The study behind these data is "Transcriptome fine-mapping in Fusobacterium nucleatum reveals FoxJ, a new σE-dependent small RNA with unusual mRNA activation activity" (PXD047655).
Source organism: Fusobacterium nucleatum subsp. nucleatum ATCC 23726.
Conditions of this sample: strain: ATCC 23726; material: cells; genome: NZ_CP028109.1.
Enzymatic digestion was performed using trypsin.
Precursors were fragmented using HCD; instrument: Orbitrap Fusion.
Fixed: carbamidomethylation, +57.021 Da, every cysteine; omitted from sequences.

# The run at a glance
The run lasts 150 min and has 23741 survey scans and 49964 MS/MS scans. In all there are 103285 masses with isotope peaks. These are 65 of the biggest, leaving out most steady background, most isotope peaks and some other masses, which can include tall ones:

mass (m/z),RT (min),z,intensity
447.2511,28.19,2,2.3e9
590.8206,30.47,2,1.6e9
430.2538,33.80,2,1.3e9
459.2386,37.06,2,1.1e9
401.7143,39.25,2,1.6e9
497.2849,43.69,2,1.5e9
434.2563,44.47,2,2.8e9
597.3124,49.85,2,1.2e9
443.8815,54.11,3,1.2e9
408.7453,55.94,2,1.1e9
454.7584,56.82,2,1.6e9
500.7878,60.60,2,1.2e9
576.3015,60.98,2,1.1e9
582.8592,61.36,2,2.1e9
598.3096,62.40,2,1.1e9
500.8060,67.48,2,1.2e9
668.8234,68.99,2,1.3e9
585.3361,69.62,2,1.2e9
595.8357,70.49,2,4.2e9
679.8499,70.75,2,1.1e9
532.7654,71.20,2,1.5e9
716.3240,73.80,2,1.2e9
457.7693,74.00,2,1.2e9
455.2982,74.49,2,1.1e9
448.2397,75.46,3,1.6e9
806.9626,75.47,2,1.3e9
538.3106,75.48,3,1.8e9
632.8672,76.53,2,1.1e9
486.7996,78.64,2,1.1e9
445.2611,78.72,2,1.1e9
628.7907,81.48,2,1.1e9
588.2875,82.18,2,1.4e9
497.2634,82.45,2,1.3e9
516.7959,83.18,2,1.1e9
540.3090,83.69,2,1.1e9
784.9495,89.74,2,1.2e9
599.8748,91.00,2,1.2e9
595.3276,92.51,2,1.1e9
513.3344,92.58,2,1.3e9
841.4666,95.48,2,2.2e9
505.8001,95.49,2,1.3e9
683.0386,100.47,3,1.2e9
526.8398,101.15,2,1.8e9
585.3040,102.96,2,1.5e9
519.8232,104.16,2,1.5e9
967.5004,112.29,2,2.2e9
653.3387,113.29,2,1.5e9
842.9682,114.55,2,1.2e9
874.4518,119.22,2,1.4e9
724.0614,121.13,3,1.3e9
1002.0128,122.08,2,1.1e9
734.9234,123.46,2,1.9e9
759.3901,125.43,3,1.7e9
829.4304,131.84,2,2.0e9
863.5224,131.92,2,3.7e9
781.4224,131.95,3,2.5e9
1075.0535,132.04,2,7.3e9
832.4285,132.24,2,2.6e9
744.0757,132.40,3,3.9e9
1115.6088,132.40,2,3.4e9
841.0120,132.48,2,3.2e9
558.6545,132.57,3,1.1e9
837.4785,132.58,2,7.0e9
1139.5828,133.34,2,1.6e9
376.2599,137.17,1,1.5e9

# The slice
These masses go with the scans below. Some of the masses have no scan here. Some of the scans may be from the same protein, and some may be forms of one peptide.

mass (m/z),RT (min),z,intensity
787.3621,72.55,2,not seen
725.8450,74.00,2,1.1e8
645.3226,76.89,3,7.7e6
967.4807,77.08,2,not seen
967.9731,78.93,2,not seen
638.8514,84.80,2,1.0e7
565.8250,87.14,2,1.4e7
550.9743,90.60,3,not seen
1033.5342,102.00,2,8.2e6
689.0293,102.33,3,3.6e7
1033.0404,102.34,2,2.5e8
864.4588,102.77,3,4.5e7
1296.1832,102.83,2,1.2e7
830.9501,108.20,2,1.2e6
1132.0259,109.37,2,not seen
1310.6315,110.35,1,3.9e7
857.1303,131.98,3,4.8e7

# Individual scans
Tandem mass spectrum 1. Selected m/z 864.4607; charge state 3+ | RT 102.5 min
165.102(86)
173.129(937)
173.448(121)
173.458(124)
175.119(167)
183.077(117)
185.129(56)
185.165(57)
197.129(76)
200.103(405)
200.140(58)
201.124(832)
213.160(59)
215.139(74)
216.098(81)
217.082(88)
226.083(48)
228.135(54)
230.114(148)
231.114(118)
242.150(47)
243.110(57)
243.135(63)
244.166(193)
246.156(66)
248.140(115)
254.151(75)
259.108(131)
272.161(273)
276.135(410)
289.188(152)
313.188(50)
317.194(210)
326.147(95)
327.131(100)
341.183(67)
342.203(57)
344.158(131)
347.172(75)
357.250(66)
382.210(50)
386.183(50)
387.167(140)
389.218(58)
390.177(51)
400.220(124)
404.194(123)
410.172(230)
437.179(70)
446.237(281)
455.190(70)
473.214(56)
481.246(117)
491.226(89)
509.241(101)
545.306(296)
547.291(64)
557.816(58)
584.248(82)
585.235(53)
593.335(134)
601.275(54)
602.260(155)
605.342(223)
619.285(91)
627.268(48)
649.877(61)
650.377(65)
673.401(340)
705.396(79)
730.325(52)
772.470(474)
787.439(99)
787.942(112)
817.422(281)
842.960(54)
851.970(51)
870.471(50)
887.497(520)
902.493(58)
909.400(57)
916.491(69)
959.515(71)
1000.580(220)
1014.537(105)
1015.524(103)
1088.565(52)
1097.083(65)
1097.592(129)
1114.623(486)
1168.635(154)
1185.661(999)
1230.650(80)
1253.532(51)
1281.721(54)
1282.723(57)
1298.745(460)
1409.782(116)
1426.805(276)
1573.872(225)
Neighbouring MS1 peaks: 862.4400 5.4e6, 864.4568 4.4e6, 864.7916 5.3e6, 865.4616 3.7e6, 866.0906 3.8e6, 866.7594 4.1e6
What it could be:
* SLAQFQNTQFQIANLDVKVEAAR	99%
Source protein: Acyl-CoA dehydrogenase, C-terminal domain protein (bcd2, D5RDU9)
Ions assigned: a2 at 173.129; y1 at 175.119; LA internal at 185.129; AQ internal at 200.103; NL-CO internal at 200.140; b2 at 201.124; NT internal at 216.098; NL internal at 228.135; TQ internal at 230.114; QI internal at 242.150; QN internal at 243.110; a3 at 244.166; y2 at 246.156; QF-CO internal at 248.140; b3-H2O at 254.151; b3 at 272.161; QF internal at 276.135; LAQ internal at 313.188; y3 at 317.194; QNT-H2O internal at 326.147; QNT internal at 344.158; AQF internal at 347.172; b4-H2O at 382.210; FQI internal at 389.218; FQN internal at 390.177; b4 at 400.220; QFQ internal at 404.194; y4 at 446.237; FQNT internal at 491.226; y5 at 545.306; b5 at 547.291; y10^2 at 557.816; y11^2 at 593.335; y12^2 at 649.877; y12^2 13C at 650.377; y6 at 673.401; y13-NH3^2 at 705.396; y7 at 772.470; y14^2 at 787.439; y14^2 13C at 787.942; y15-NH3^2 at 842.960; y8-NH3 at 870.471; y8 at 887.497; y9 at 1000.580; y18-NH3^2 at 1014.537; b18-NH3^2 at 1015.524; y10-NH3 at 1097.592; y10 at 1114.623; y11-NH3 at 1168.635; y11 at 1185.661; y12-NH3 at 1281.721; y12-NH3 13C at 1282.723; y12 at 1298.745; y13-NH3 at 1409.782; y13 at 1426.805; y14 at 1573.872

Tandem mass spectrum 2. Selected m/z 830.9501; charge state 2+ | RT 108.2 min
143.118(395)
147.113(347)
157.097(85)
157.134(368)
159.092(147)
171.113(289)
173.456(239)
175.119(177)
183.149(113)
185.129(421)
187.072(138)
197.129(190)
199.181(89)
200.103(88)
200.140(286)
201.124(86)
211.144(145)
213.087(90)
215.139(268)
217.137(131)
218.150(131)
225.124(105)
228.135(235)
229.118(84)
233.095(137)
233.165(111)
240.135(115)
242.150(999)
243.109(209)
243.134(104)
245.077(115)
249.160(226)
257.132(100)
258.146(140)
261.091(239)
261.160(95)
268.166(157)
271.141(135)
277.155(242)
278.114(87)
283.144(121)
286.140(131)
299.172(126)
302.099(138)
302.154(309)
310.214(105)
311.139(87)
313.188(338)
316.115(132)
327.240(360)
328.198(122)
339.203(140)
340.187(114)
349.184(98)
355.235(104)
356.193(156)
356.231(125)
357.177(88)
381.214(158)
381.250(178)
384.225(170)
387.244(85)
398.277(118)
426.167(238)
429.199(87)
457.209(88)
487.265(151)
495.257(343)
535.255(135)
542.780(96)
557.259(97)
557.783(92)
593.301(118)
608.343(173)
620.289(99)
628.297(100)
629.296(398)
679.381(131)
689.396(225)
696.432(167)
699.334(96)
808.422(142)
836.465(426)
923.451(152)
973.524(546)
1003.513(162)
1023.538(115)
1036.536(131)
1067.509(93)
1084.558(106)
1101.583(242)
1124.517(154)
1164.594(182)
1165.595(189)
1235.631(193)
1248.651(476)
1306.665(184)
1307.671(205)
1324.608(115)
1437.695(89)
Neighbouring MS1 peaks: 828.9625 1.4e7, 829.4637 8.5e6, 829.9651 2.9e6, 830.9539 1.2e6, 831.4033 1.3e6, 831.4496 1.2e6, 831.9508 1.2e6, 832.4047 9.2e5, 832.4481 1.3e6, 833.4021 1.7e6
What it could be:
* ALGIAAGALDEAINYAK	99%
Source protein: Acyl-CoA dehydrogenase, C-terminal domain protein (bcd2, D5RDU9)
Ions assigned: y1 at 147.113; a2 at 157.134; b2 at 185.129; AAG internal at 200.103; y2-H2O at 200.140; y2-NH3 at 201.124; y2 at 218.150; b3 at 242.150; AAGA internal at 271.141; AIN internal at 299.172; GIAA internal at 313.188; DEA internal at 316.115; a4 at 327.240; b4 at 355.235; GALD internal at 357.177; y3 at 381.214; ALDE internal at 429.199; y4 at 495.257; y5 at 608.343; y6 at 679.381; y7 at 808.422; y8 at 923.451; y9 at 1036.536; y11 at 1164.594; y11 13C at 1165.595; y12 at 1235.631; y13 at 1306.665; y13 13C at 1307.671

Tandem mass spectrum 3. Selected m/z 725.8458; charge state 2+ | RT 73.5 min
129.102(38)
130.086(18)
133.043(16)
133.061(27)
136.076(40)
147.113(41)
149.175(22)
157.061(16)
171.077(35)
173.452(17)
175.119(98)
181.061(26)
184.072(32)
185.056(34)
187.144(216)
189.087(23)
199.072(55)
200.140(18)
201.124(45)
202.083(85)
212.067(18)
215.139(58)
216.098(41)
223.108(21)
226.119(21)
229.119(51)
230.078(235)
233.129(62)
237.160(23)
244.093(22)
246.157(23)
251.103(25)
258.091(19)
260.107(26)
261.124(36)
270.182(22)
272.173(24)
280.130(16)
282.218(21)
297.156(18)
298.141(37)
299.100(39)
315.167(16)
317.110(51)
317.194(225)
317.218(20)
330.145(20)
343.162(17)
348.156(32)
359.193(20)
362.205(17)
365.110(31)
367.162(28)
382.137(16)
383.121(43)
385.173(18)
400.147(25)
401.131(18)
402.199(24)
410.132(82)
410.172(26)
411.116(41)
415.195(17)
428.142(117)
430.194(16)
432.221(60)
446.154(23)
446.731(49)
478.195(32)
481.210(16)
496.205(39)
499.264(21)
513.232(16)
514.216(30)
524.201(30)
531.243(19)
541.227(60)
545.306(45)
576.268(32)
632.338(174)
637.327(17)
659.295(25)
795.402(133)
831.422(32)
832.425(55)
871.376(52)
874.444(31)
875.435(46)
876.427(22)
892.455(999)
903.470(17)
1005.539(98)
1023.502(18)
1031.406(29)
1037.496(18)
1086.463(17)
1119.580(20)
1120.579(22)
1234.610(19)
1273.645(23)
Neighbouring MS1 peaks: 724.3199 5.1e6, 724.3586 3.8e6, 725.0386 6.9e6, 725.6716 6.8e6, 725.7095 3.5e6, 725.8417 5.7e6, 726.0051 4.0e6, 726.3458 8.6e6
What it could be:
* ESN[Deamidated]NLPYSLDAAR	70%
* ESNN[Deamidated]LPYSLDAAR	30%
The site of the modification is ambiguous.
Source protein: Acyl-CoA dehydrogenase, C-terminal domain protein (bcd2, D5RDU9)
Ions assigned (best match): imm(Y) at 136.076; y1 at 175.119; a2 at 189.087; b2-H2O at 199.072; SL internal at 201.124; N[Deamidated]N-CO internal at 202.083; YS-CO internal at 223.108; LD internal at 229.119; N[Deamidated]N internal at 230.078; PY-CO internal at 233.129; y2 at 246.157; YS internal at 251.103; PY internal at 261.124; SN[Deamidated]N-H2O internal at 299.100; SN[Deamidated]N internal at 317.110; y3 at 317.194; PYS-H2O internal at 330.145; N[Deamidated]NL internal at 343.162; PYS internal at 348.156; y4-NH3 at 415.195; b4-H2O at 428.142; SN[Deamidated]NL internal at 430.194; y4 at 432.221; b4 at 446.154; y8^2 at 446.731; b5-H2O at 541.227; y5 at 545.306; PYSLD internal at 576.268; y6 at 632.338; y7 at 795.402; y8-H2O at 874.444; y8-NH3 at 875.435; y8 at 892.455; y9 at 1005.539; y10 at 1119.580; y10 13C at 1120.579; y11 at 1234.610

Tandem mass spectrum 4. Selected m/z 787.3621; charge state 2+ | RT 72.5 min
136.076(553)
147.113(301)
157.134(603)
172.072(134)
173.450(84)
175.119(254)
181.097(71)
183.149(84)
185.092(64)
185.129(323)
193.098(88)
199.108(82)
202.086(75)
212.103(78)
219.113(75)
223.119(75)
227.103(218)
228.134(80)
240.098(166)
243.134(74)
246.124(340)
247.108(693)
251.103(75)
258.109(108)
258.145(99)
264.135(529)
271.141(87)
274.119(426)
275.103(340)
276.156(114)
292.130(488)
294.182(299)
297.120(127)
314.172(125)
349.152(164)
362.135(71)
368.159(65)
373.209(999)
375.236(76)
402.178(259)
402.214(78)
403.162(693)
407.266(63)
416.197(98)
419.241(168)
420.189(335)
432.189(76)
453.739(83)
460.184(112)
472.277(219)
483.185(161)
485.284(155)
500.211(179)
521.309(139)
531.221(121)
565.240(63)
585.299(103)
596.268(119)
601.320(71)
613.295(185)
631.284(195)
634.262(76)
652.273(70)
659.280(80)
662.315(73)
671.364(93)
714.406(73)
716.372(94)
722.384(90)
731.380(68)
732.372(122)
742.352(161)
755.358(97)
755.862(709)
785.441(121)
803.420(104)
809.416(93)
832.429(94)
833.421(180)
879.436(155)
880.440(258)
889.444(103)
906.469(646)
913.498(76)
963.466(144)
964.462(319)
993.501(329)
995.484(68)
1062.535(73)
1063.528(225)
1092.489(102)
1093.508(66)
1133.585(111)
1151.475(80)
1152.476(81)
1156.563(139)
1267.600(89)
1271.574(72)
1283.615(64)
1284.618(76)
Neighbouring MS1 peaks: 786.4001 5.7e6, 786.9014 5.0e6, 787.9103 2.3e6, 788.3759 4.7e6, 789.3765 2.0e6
What it could be: unassigned
A peptide near this m/z would explain some peaks: AIEQGYQALEVPEK (2+), giving y1 at 147.113; b2 at 185.129; y2 at 276.156; b3 at 314.172; y3 at 373.209; y4 at 472.277; y5 at 601.320; b6 at 662.315; y6 at 714.406; y7 at 785.441; y8 at 913.498; y10 at 1133.585

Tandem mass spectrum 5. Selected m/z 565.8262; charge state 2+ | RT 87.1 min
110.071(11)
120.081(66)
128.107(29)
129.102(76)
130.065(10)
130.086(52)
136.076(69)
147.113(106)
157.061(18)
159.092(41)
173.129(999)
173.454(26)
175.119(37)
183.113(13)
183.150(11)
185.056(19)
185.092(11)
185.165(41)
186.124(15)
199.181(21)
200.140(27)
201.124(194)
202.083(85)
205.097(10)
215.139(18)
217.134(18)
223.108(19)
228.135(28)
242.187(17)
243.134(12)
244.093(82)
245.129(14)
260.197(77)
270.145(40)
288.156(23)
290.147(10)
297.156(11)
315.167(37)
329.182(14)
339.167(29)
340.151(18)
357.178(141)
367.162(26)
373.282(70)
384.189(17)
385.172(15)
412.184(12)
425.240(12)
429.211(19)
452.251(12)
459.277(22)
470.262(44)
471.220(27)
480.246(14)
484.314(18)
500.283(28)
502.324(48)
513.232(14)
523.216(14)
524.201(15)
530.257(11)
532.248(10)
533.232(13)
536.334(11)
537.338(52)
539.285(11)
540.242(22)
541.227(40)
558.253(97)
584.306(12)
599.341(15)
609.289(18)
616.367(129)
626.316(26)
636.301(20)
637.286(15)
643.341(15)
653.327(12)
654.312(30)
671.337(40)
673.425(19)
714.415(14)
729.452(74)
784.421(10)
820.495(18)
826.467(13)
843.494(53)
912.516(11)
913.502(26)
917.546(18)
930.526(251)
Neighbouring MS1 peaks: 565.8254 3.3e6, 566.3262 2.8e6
What it could be:
* SLSNINELLK	99%
Source protein: DNA protecting protein DprA (dprA, D5RCN2)
Ions assigned: y1-H2O at 129.102; y1-NH3 at 130.086; y1 at 147.113; a2 at 173.129; b2-H2O at 183.113; NI-CO internal at 200.140; b2 at 201.124; SN internal at 202.083; EL-CO internal at 215.139; NI internal at 228.135; y2-H2O at 242.187; EL internal at 243.134; NE internal at 244.093; y2 at 260.197; b3-H2O at 270.145; b3 at 288.156; LSN-H2O internal at 297.156; LSN internal at 315.167; INE-H2O internal at 339.167; INE internal at 357.178; y3 at 373.282; b4-H2O at 384.189; b4-NH3 at 385.172; SNIN internal at 429.211; INEL internal at 470.262; NINE internal at 471.220; y4-H2O at 484.314; y4 at 502.324; y5-NH3 at 599.341; y5 at 616.367; y6 at 729.452; y7-NH3 at 826.467; y7 at 843.494; y8-H2O at 912.516; y8-NH3 at 913.502; y8 at 930.526

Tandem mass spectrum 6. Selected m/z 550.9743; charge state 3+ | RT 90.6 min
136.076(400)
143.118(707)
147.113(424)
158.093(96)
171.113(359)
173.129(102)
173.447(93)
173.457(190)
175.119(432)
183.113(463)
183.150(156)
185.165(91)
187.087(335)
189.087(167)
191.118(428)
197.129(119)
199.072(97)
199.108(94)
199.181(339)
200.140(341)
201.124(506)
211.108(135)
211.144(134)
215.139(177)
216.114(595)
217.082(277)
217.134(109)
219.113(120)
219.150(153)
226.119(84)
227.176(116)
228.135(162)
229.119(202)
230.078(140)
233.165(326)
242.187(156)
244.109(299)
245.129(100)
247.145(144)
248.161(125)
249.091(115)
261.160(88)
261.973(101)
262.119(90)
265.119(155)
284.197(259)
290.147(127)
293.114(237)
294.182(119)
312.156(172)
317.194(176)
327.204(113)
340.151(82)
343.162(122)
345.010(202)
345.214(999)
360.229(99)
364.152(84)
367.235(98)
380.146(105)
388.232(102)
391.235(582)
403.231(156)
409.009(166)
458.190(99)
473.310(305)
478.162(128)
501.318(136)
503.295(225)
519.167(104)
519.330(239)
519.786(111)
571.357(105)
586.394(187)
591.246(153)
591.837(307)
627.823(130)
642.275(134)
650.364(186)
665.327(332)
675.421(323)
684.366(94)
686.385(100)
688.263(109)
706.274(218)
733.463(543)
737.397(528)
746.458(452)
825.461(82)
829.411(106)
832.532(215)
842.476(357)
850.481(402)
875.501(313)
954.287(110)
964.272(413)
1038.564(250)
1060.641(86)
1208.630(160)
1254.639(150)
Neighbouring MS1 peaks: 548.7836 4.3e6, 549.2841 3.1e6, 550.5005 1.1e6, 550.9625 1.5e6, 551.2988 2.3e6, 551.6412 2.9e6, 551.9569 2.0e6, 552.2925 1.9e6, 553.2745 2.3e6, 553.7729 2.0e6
What it could be:
* GLILSEYEAGVKPFK	99%
Source protein: DNA protecting protein DprA (dprA, D5RCN2)
Ions assigned: imm(Y) at 136.076; a2 at 143.118; y1 at 147.113; b2 at 171.113; AGV internal at 228.135; b3 at 284.197; y2 at 294.182; YEA internal at 364.152; SEY internal at 380.146; y3 at 391.235; y4-H2O at 501.318; y4 at 519.330; y9^2 at 519.786; y11^2 at 627.823; y6 at 675.421; y12^2 at 684.366; y7 at 746.458; y8 at 875.501; y9 at 1038.564; y11 at 1254.639
Probably mixed in: M[Oxidation]TDNIDIVFLKPTK (3+), giving y2 at 248.161; b2 at 249.091; y3 at 345.214; y4 at 473.310; b4 at 478.162; y5 at 586.394; b5 at 591.246; b6 at 706.274; y6 at 733.463; y7 at 832.532; y9 at 1060.641

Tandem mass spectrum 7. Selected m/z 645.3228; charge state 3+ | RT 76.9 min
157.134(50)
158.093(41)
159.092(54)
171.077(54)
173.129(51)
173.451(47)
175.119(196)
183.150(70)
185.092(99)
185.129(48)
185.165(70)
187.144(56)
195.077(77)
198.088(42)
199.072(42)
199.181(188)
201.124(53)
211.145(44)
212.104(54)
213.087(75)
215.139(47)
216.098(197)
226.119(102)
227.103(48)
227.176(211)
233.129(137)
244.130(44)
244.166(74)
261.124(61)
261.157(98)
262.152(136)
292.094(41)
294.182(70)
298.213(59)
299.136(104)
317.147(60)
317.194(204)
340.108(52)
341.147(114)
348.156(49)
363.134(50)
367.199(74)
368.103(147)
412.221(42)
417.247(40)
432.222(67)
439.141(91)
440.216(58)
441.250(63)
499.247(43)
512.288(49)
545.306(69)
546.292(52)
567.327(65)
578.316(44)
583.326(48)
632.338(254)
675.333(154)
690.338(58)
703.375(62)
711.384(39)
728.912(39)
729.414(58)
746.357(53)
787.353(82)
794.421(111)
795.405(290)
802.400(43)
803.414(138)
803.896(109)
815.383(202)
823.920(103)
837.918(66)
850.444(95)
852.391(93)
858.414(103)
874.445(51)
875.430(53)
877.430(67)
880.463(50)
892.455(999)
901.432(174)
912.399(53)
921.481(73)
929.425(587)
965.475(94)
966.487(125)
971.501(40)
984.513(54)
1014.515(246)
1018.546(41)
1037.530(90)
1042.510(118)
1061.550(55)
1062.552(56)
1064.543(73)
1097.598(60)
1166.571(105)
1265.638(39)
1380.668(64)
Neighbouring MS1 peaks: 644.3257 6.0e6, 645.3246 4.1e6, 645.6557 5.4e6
What it could be:
* AAWRESNNLPYSLDAAR	99%
Source protein: Acyl-CoA dehydrogenase, C-terminal domain protein (bcd2, D5RDU9)
Ions assigned: y1-NH3 at 158.093; imm(W) at 159.092; y1 at 175.119; y3 at 317.194; PYS internal at 348.156; y4 at 432.222; y5 at 545.306; y6 at 632.338; y7 at 795.405; b7 at 815.383; y8-H2O at 874.445; y8-NH3 at 875.430; y8 at 892.455; a8 at 901.432; b8-NH3 at 912.399; b8 at 929.425; a9 at 1014.515; b9 at 1042.510
Probably mixed in: DPNPQDVEAYKEELER (3+), giving b2 at 213.087; y3 at 417.247; y4 at 546.292; y5 at 675.333; y7 at 966.487; y8 at 1037.530; y9 at 1166.571; y10 at 1265.638; y11 at 1380.668

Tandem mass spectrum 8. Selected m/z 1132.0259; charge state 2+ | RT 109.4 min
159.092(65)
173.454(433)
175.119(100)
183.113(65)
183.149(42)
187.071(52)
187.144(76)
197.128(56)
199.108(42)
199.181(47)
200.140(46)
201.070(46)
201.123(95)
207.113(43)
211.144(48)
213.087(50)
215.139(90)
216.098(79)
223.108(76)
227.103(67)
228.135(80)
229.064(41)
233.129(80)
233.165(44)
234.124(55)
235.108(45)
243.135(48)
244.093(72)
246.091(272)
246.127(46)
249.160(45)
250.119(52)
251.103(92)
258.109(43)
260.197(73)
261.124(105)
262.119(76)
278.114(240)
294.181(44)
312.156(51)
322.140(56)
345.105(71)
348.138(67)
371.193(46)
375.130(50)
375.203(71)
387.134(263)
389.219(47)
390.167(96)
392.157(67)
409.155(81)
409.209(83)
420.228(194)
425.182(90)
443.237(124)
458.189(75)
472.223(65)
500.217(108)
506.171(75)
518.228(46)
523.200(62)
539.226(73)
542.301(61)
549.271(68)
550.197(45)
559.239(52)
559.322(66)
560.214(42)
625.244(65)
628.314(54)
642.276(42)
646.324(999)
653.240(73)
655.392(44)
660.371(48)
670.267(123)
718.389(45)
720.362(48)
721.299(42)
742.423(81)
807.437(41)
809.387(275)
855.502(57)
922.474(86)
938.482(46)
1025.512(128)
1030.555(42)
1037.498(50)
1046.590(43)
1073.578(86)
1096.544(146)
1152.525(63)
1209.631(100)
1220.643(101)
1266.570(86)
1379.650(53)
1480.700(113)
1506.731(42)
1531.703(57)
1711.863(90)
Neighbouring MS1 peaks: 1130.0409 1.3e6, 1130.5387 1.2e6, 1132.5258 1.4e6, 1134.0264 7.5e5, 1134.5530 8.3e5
What it could be:
* MNYNFITINDDIYPECLK	99%
Source protein: DNA protecting protein DprA (dprA, D5RCN2)
Ions assigned: b2-NH3 at 229.064; b2 at 246.091; y2 at 260.197; NDD internal at 345.105; NFI internal at 375.203; PEC internal at 387.134; YPE internal at 390.167; NYN internal at 392.157; b3 at 409.155; y3 at 420.228; YNF internal at 425.182; INDD internal at 458.189; PECL internal at 500.217; b4-NH3 at 506.171; b4 at 523.200; NYNF internal at 539.226; y4 at 549.271; YPEC internal at 550.197; y5-H2O at 628.314; a5 at 642.276; y5 at 646.324; b5-NH3 at 653.240; b5 at 670.267; y6 at 809.387; y7 at 922.474; y8 at 1037.498; y9 at 1152.525; y10 at 1266.570; y11 at 1379.650; y12 at 1480.700

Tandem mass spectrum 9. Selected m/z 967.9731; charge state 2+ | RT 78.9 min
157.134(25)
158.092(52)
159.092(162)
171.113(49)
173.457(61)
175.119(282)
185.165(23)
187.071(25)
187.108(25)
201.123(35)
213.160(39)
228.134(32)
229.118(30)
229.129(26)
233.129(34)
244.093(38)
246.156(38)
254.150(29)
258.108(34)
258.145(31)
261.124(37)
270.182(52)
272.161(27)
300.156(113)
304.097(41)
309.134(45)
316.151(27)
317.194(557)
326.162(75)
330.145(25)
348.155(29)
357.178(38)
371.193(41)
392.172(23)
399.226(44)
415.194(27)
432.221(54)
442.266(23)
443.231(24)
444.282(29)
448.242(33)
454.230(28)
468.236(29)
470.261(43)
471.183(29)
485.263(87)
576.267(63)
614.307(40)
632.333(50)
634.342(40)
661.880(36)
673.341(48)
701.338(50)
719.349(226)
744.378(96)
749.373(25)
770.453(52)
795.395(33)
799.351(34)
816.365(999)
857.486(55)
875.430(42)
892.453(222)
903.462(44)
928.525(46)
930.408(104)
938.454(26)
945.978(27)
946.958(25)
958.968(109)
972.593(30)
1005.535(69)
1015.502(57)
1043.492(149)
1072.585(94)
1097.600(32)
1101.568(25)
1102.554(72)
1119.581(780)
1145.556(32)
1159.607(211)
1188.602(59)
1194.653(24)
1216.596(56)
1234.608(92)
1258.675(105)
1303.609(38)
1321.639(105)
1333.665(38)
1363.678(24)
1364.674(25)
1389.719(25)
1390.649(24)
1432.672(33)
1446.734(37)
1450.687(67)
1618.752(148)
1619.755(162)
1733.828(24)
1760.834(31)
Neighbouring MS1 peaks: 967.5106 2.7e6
Compared with scan 7, the neutral mass is about 0.99 Da heavier. Recurring here: that scan's y1, y3, y4, y6, y7 and y8. Shifted by that mass: that scan's b7 to 816.365, b8 to 930.408, b9 to 1043.492.
What it could be:
* AAWRESN[Deamidated]NLPYSLDAAR	99%
Source protein: Acyl-CoA dehydrogenase, C-terminal domain protein (bcd2, D5RDU9)
Ions assigned: y1-NH3 at 158.092; imm(W) at 159.092; y1 at 175.119; DA internal at 187.071; SL internal at 201.123; NL internal at 228.134; LD internal at 229.118; y2-NH3 at 229.129; PY-CO internal at 233.129; y2 at 246.156; DAA internal at 258.108; PY internal at 261.124; LDA internal at 300.156; SLD internal at 316.151; y3 at 317.194; PYS-H2O internal at 330.145; PYS internal at 348.155; LDAA internal at 371.193; y4-NH3 at 415.194; y4 at 432.221; b4-NH3 at 468.236; b4 at 485.263; PYSLD internal at 576.267; b5 at 614.307; y6 at 632.333; a6 at 673.341; b6 at 701.338; y7 at 795.395; b7 at 816.365; y8-NH3 at 875.430; y8 at 892.453; b8 at 930.408; precursor-H2O^2 at 958.968; y9 at 1005.535; a9 at 1015.502; b9 at 1043.492; y10-H2O at 1101.568; y10-NH3 at 1102.554; y10 at 1119.581; y11-H2O at 1216.596; y11 at 1234.608; b11 at 1303.609; y12 at 1321.639; b12 at 1390.649; y13-H2O at 1432.672; y13 at 1450.687; b14 at 1618.752; b14 13C at 1619.755; b16 at 1760.834

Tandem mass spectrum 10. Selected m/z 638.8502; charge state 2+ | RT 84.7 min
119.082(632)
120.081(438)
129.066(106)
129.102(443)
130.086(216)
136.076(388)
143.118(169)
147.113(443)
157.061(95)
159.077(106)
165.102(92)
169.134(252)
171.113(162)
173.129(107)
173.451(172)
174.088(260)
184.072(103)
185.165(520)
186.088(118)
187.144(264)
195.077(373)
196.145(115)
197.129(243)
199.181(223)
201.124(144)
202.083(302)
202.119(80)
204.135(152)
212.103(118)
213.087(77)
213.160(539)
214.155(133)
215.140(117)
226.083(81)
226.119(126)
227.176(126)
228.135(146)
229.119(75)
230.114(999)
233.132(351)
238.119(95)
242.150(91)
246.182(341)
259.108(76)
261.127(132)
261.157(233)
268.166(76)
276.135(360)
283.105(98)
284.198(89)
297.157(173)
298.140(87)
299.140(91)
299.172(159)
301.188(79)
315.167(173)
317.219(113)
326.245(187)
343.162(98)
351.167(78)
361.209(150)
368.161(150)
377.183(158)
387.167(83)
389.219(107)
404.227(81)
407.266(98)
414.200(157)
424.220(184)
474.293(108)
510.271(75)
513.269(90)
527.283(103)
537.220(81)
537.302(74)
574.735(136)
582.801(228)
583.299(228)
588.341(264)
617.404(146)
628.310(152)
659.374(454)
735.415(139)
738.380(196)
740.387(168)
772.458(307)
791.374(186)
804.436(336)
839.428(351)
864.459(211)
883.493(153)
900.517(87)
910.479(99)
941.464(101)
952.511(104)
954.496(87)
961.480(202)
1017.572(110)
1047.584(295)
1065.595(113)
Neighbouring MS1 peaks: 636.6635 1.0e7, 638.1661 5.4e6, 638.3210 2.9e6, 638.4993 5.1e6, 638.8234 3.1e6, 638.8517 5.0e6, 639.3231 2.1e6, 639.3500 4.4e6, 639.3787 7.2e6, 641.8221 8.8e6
What it could be:
* TQFQIANLDVK	99%
Source protein: Acyl-CoA dehydrogenase, C-terminal domain protein (bcd2, D5RDU9)
Ions assigned: imm(F) at 120.081; y1-H2O at 129.102; y1-NH3 at 130.086; y1 at 147.113; a2 at 202.119; b2-H2O at 212.103; b2-NH3 at 213.087; b2 at 230.114; y2 at 246.182; IAN internal at 299.172; NLD internal at 343.162; y3 at 361.209; b3 at 377.183; FQI internal at 389.219; ANLD internal at 414.200; y4 at 474.293; y5 at 588.341; y6 at 659.374; y7 at 772.458; y8-NH3 at 883.493; y8 at 900.517; y9 at 1047.584

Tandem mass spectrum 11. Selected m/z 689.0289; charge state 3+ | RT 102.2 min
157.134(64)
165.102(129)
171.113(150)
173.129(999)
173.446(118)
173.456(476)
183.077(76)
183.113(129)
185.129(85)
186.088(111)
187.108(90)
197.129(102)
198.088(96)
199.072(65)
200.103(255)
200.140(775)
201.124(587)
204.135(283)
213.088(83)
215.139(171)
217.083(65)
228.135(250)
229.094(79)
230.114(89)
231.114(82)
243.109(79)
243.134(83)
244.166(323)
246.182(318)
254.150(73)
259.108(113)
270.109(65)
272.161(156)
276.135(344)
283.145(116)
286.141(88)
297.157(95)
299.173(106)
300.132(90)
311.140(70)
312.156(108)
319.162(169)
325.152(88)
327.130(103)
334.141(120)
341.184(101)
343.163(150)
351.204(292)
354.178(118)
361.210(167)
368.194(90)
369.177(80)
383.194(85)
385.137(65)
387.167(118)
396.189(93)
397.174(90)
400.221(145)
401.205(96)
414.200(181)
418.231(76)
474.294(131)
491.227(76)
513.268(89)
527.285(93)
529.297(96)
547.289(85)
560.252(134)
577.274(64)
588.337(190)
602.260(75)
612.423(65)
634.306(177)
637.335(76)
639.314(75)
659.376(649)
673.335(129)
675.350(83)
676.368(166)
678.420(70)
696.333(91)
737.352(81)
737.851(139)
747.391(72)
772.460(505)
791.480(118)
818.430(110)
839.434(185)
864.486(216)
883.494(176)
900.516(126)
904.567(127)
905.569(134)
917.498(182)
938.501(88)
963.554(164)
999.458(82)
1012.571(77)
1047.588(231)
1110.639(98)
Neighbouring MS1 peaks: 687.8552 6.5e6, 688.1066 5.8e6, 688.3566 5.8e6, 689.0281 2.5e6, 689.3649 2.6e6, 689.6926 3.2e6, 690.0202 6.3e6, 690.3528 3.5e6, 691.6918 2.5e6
Compared with scan 1, this peptide measures about 526.30 Da lighter. Shared peaks include that scan's b2, b3, b4 and b5. Moved by the same mass: scan 1's y7 to 246.182 (y2 here), y8 to 361.210 (y3 here), y9 to 474.294 (y4 here), y10 to 588.337 (y5 here), y11 to 659.376 (y6 here).
What it could be:
* SLAQFQNTQFQIANLDVK	99%
Source protein: Acyl-CoA dehydrogenase, C-terminal domain protein (bcd2, D5RDU9)
Ions assigned: a2 at 173.129; b2-H2O at 183.113; b2 at 201.124; a3 at 244.166; y2 at 246.182; b3-H2O at 254.150; b3 at 272.161; IAN internal at 299.173; NLD internal at 343.163; y3 at 361.210; b4-NH3 at 383.194; b4 at 400.221; ANLD internal at 414.200; y4 at 474.294; FQNT internal at 491.227; b5 at 547.289; y5 at 588.337; y6 at 659.376; b6 at 675.350; y7 at 772.460; y8-NH3 at 883.494; y8 at 900.516; y9 at 1047.588
Probably mixed in: KMGNEIQESLVYFGEVPK (3+), giving y5 at 529.297; b5 at 560.252; b6 at 673.335; y6 at 676.368; y7 at 839.434; y8 at 938.501

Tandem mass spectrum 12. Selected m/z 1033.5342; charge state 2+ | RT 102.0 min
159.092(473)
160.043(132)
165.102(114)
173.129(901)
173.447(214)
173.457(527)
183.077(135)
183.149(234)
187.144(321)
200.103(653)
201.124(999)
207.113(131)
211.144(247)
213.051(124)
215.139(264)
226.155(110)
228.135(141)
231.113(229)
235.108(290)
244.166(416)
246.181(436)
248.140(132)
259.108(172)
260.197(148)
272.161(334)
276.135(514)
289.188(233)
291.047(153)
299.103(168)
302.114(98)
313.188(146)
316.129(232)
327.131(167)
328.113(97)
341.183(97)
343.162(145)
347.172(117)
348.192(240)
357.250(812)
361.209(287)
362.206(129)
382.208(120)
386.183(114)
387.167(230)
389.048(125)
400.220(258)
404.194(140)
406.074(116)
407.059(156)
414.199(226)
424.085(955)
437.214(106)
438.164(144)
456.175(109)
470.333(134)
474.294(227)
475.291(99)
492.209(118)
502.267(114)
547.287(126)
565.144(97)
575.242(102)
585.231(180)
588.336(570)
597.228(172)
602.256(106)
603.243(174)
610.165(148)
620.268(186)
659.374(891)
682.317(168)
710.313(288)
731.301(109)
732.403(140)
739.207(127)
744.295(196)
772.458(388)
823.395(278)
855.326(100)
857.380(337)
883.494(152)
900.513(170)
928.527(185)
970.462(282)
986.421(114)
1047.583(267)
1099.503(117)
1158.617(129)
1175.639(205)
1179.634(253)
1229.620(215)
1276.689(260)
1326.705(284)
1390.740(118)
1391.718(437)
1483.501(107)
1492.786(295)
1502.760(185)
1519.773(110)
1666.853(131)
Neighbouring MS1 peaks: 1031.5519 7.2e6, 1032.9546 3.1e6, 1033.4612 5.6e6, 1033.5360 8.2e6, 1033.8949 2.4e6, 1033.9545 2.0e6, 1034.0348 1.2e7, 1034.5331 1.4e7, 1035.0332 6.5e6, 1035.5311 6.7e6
Compared with scan 11, this peptide measures about 0.99 Da heavier. The peaks in common include scan 11's y2, y3, y4, y5, y6, y7, y8 and y9.
What it could be:
* SLAQFQN[Deamidated]TQFQIANLDVK	98%
Source protein: Acyl-CoA dehydrogenase, C-terminal domain protein (bcd2, D5RDU9)
Ions assigned: a2 at 173.129; b2 at 201.124; a3 at 244.166; y2 at 246.181; b3 at 272.161; LAQ internal at 313.188; NLD internal at 343.162; AQF internal at 347.172; y3 at 361.209; b4-H2O at 382.208; b4 at 400.220; QFQ internal at 404.194; ANLD internal at 414.199; y4 at 474.294; FQN[Deamidated]T internal at 492.209; b5 at 547.287; y5 at 588.336; y6 at 659.374; y7 at 772.458; y8-NH3 at 883.494; y8 at 900.513; y9 at 1047.583; y10-NH3 at 1158.617; y10 at 1175.639; y11 at 1276.689; y12 at 1391.718; y13-NH3 at 1502.760; y13 at 1519.773; y14 at 1666.853

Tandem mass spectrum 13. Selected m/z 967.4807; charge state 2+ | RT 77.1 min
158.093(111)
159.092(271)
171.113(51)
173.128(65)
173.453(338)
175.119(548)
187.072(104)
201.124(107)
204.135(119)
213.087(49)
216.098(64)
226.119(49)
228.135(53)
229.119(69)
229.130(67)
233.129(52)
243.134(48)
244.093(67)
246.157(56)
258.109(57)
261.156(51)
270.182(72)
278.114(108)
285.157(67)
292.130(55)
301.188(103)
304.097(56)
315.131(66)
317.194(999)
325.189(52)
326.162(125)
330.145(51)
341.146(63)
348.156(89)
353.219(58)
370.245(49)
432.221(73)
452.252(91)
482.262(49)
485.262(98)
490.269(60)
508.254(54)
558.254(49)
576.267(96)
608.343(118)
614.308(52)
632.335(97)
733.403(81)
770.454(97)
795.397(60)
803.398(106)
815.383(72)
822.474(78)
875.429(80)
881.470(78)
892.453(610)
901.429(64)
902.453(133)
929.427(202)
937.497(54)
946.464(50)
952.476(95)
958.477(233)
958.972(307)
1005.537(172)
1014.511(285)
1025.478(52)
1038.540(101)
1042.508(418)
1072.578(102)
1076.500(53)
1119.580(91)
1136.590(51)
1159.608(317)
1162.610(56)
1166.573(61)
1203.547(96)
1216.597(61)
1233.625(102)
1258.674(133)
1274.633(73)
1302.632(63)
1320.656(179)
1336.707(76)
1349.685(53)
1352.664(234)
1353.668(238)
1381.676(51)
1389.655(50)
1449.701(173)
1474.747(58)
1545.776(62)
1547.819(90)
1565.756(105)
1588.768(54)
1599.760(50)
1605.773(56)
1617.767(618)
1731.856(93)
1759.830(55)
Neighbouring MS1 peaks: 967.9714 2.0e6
Same neutral mass as scan 7, at another charge and at about the same time. Recurring here: that scan's b8, b9, y1, y3, y4, y6, y7 and y8.
What it could be:
* AAWRESNNLPYSLDAAR	99%
Source protein: Acyl-CoA dehydrogenase, C-terminal domain protein (bcd2, D5RDU9)
Ions assigned: y1-NH3 at 158.093; imm(W) at 159.092; SL-CO internal at 173.128; y1 at 175.119; DA internal at 187.072; SL internal at 201.124; NL internal at 228.135; LD internal at 229.119; y2-NH3 at 229.130; y2 at 246.157; DAA internal at 258.109; y3 at 317.194; NLP internal at 325.189; PYS-H2O internal at 330.145; PYS internal at 348.156; y4 at 432.221; b4 at 485.262; PYSLD internal at 576.267; b5 at 614.308; y6 at 632.335; y7 at 795.397; y14^2 at 803.398; b7 at 815.383; y8-NH3 at 875.429; y8 at 892.453; a8 at 901.429; b8 at 929.427; precursor-H2O^2 at 958.477; precursor-NH3^2 at 958.972; y9 at 1005.537; a9 at 1014.511; b9-NH3 at 1025.478; b9 at 1042.508; y10 at 1119.580; y11-NH3 at 1216.597; y11 at 1233.625; a11 at 1274.633; b11 at 1302.632; y12 at 1320.656; b12 at 1389.655; y13 at 1449.701; y14-NH3 at 1588.768; b14-H2O at 1599.760; b14 at 1617.767; a16 at 1731.856; b16 at 1759.830

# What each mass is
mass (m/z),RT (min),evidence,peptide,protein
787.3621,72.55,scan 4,unknown,-
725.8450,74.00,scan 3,ESN[Deamidated]NLPYSLDAAR (site uncertain),bcd2
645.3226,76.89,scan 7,AAWRESNNLPYSLDAAR,bcd2
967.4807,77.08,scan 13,AAWRESNNLPYSLDAAR,bcd2
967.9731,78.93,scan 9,AAWRESN[Deamidated]NLPYSLDAAR,bcd2
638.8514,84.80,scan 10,TQFQIANLDVK,bcd2
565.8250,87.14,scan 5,SLSNINELLK,dprA
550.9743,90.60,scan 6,GLILSEYEAGVKPFK,dprA
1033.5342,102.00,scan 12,SLAQFQN[Deamidated]TQFQIANLDVK,bcd2
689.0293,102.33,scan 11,SLAQFQNTQFQIANLDVK,bcd2
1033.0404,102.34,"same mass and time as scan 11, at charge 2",SLAQFQNTQFQIANLDVK,bcd2
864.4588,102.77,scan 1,SLAQFQNTQFQIANLDVKVEAAR,bcd2
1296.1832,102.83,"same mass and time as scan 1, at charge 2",SLAQFQNTQFQIANLDVKVEAAR,bcd2
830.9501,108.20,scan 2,ALGIAAGALDEAINYAK,bcd2
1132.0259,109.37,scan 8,MNYNFITINDDIYPECLK,dprA
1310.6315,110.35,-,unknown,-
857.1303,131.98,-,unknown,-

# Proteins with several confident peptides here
- Scans 1, 2, 3, 7, 9, 10, 11, 12 and 13: 6 peptides of Acyl-CoA dehydrogenase, C-terminal domain protein (bcd2, D5RDU9). These scans cover residues 252-268, 276-298 and 304-320 of its 381 residues.
- Scans 5, 6 and 8: 3 peptides of DNA protecting protein DprA (dprA, D5RCN2). These scans cover residues 5-22, 126-140 and 208-217 of its 288 residues.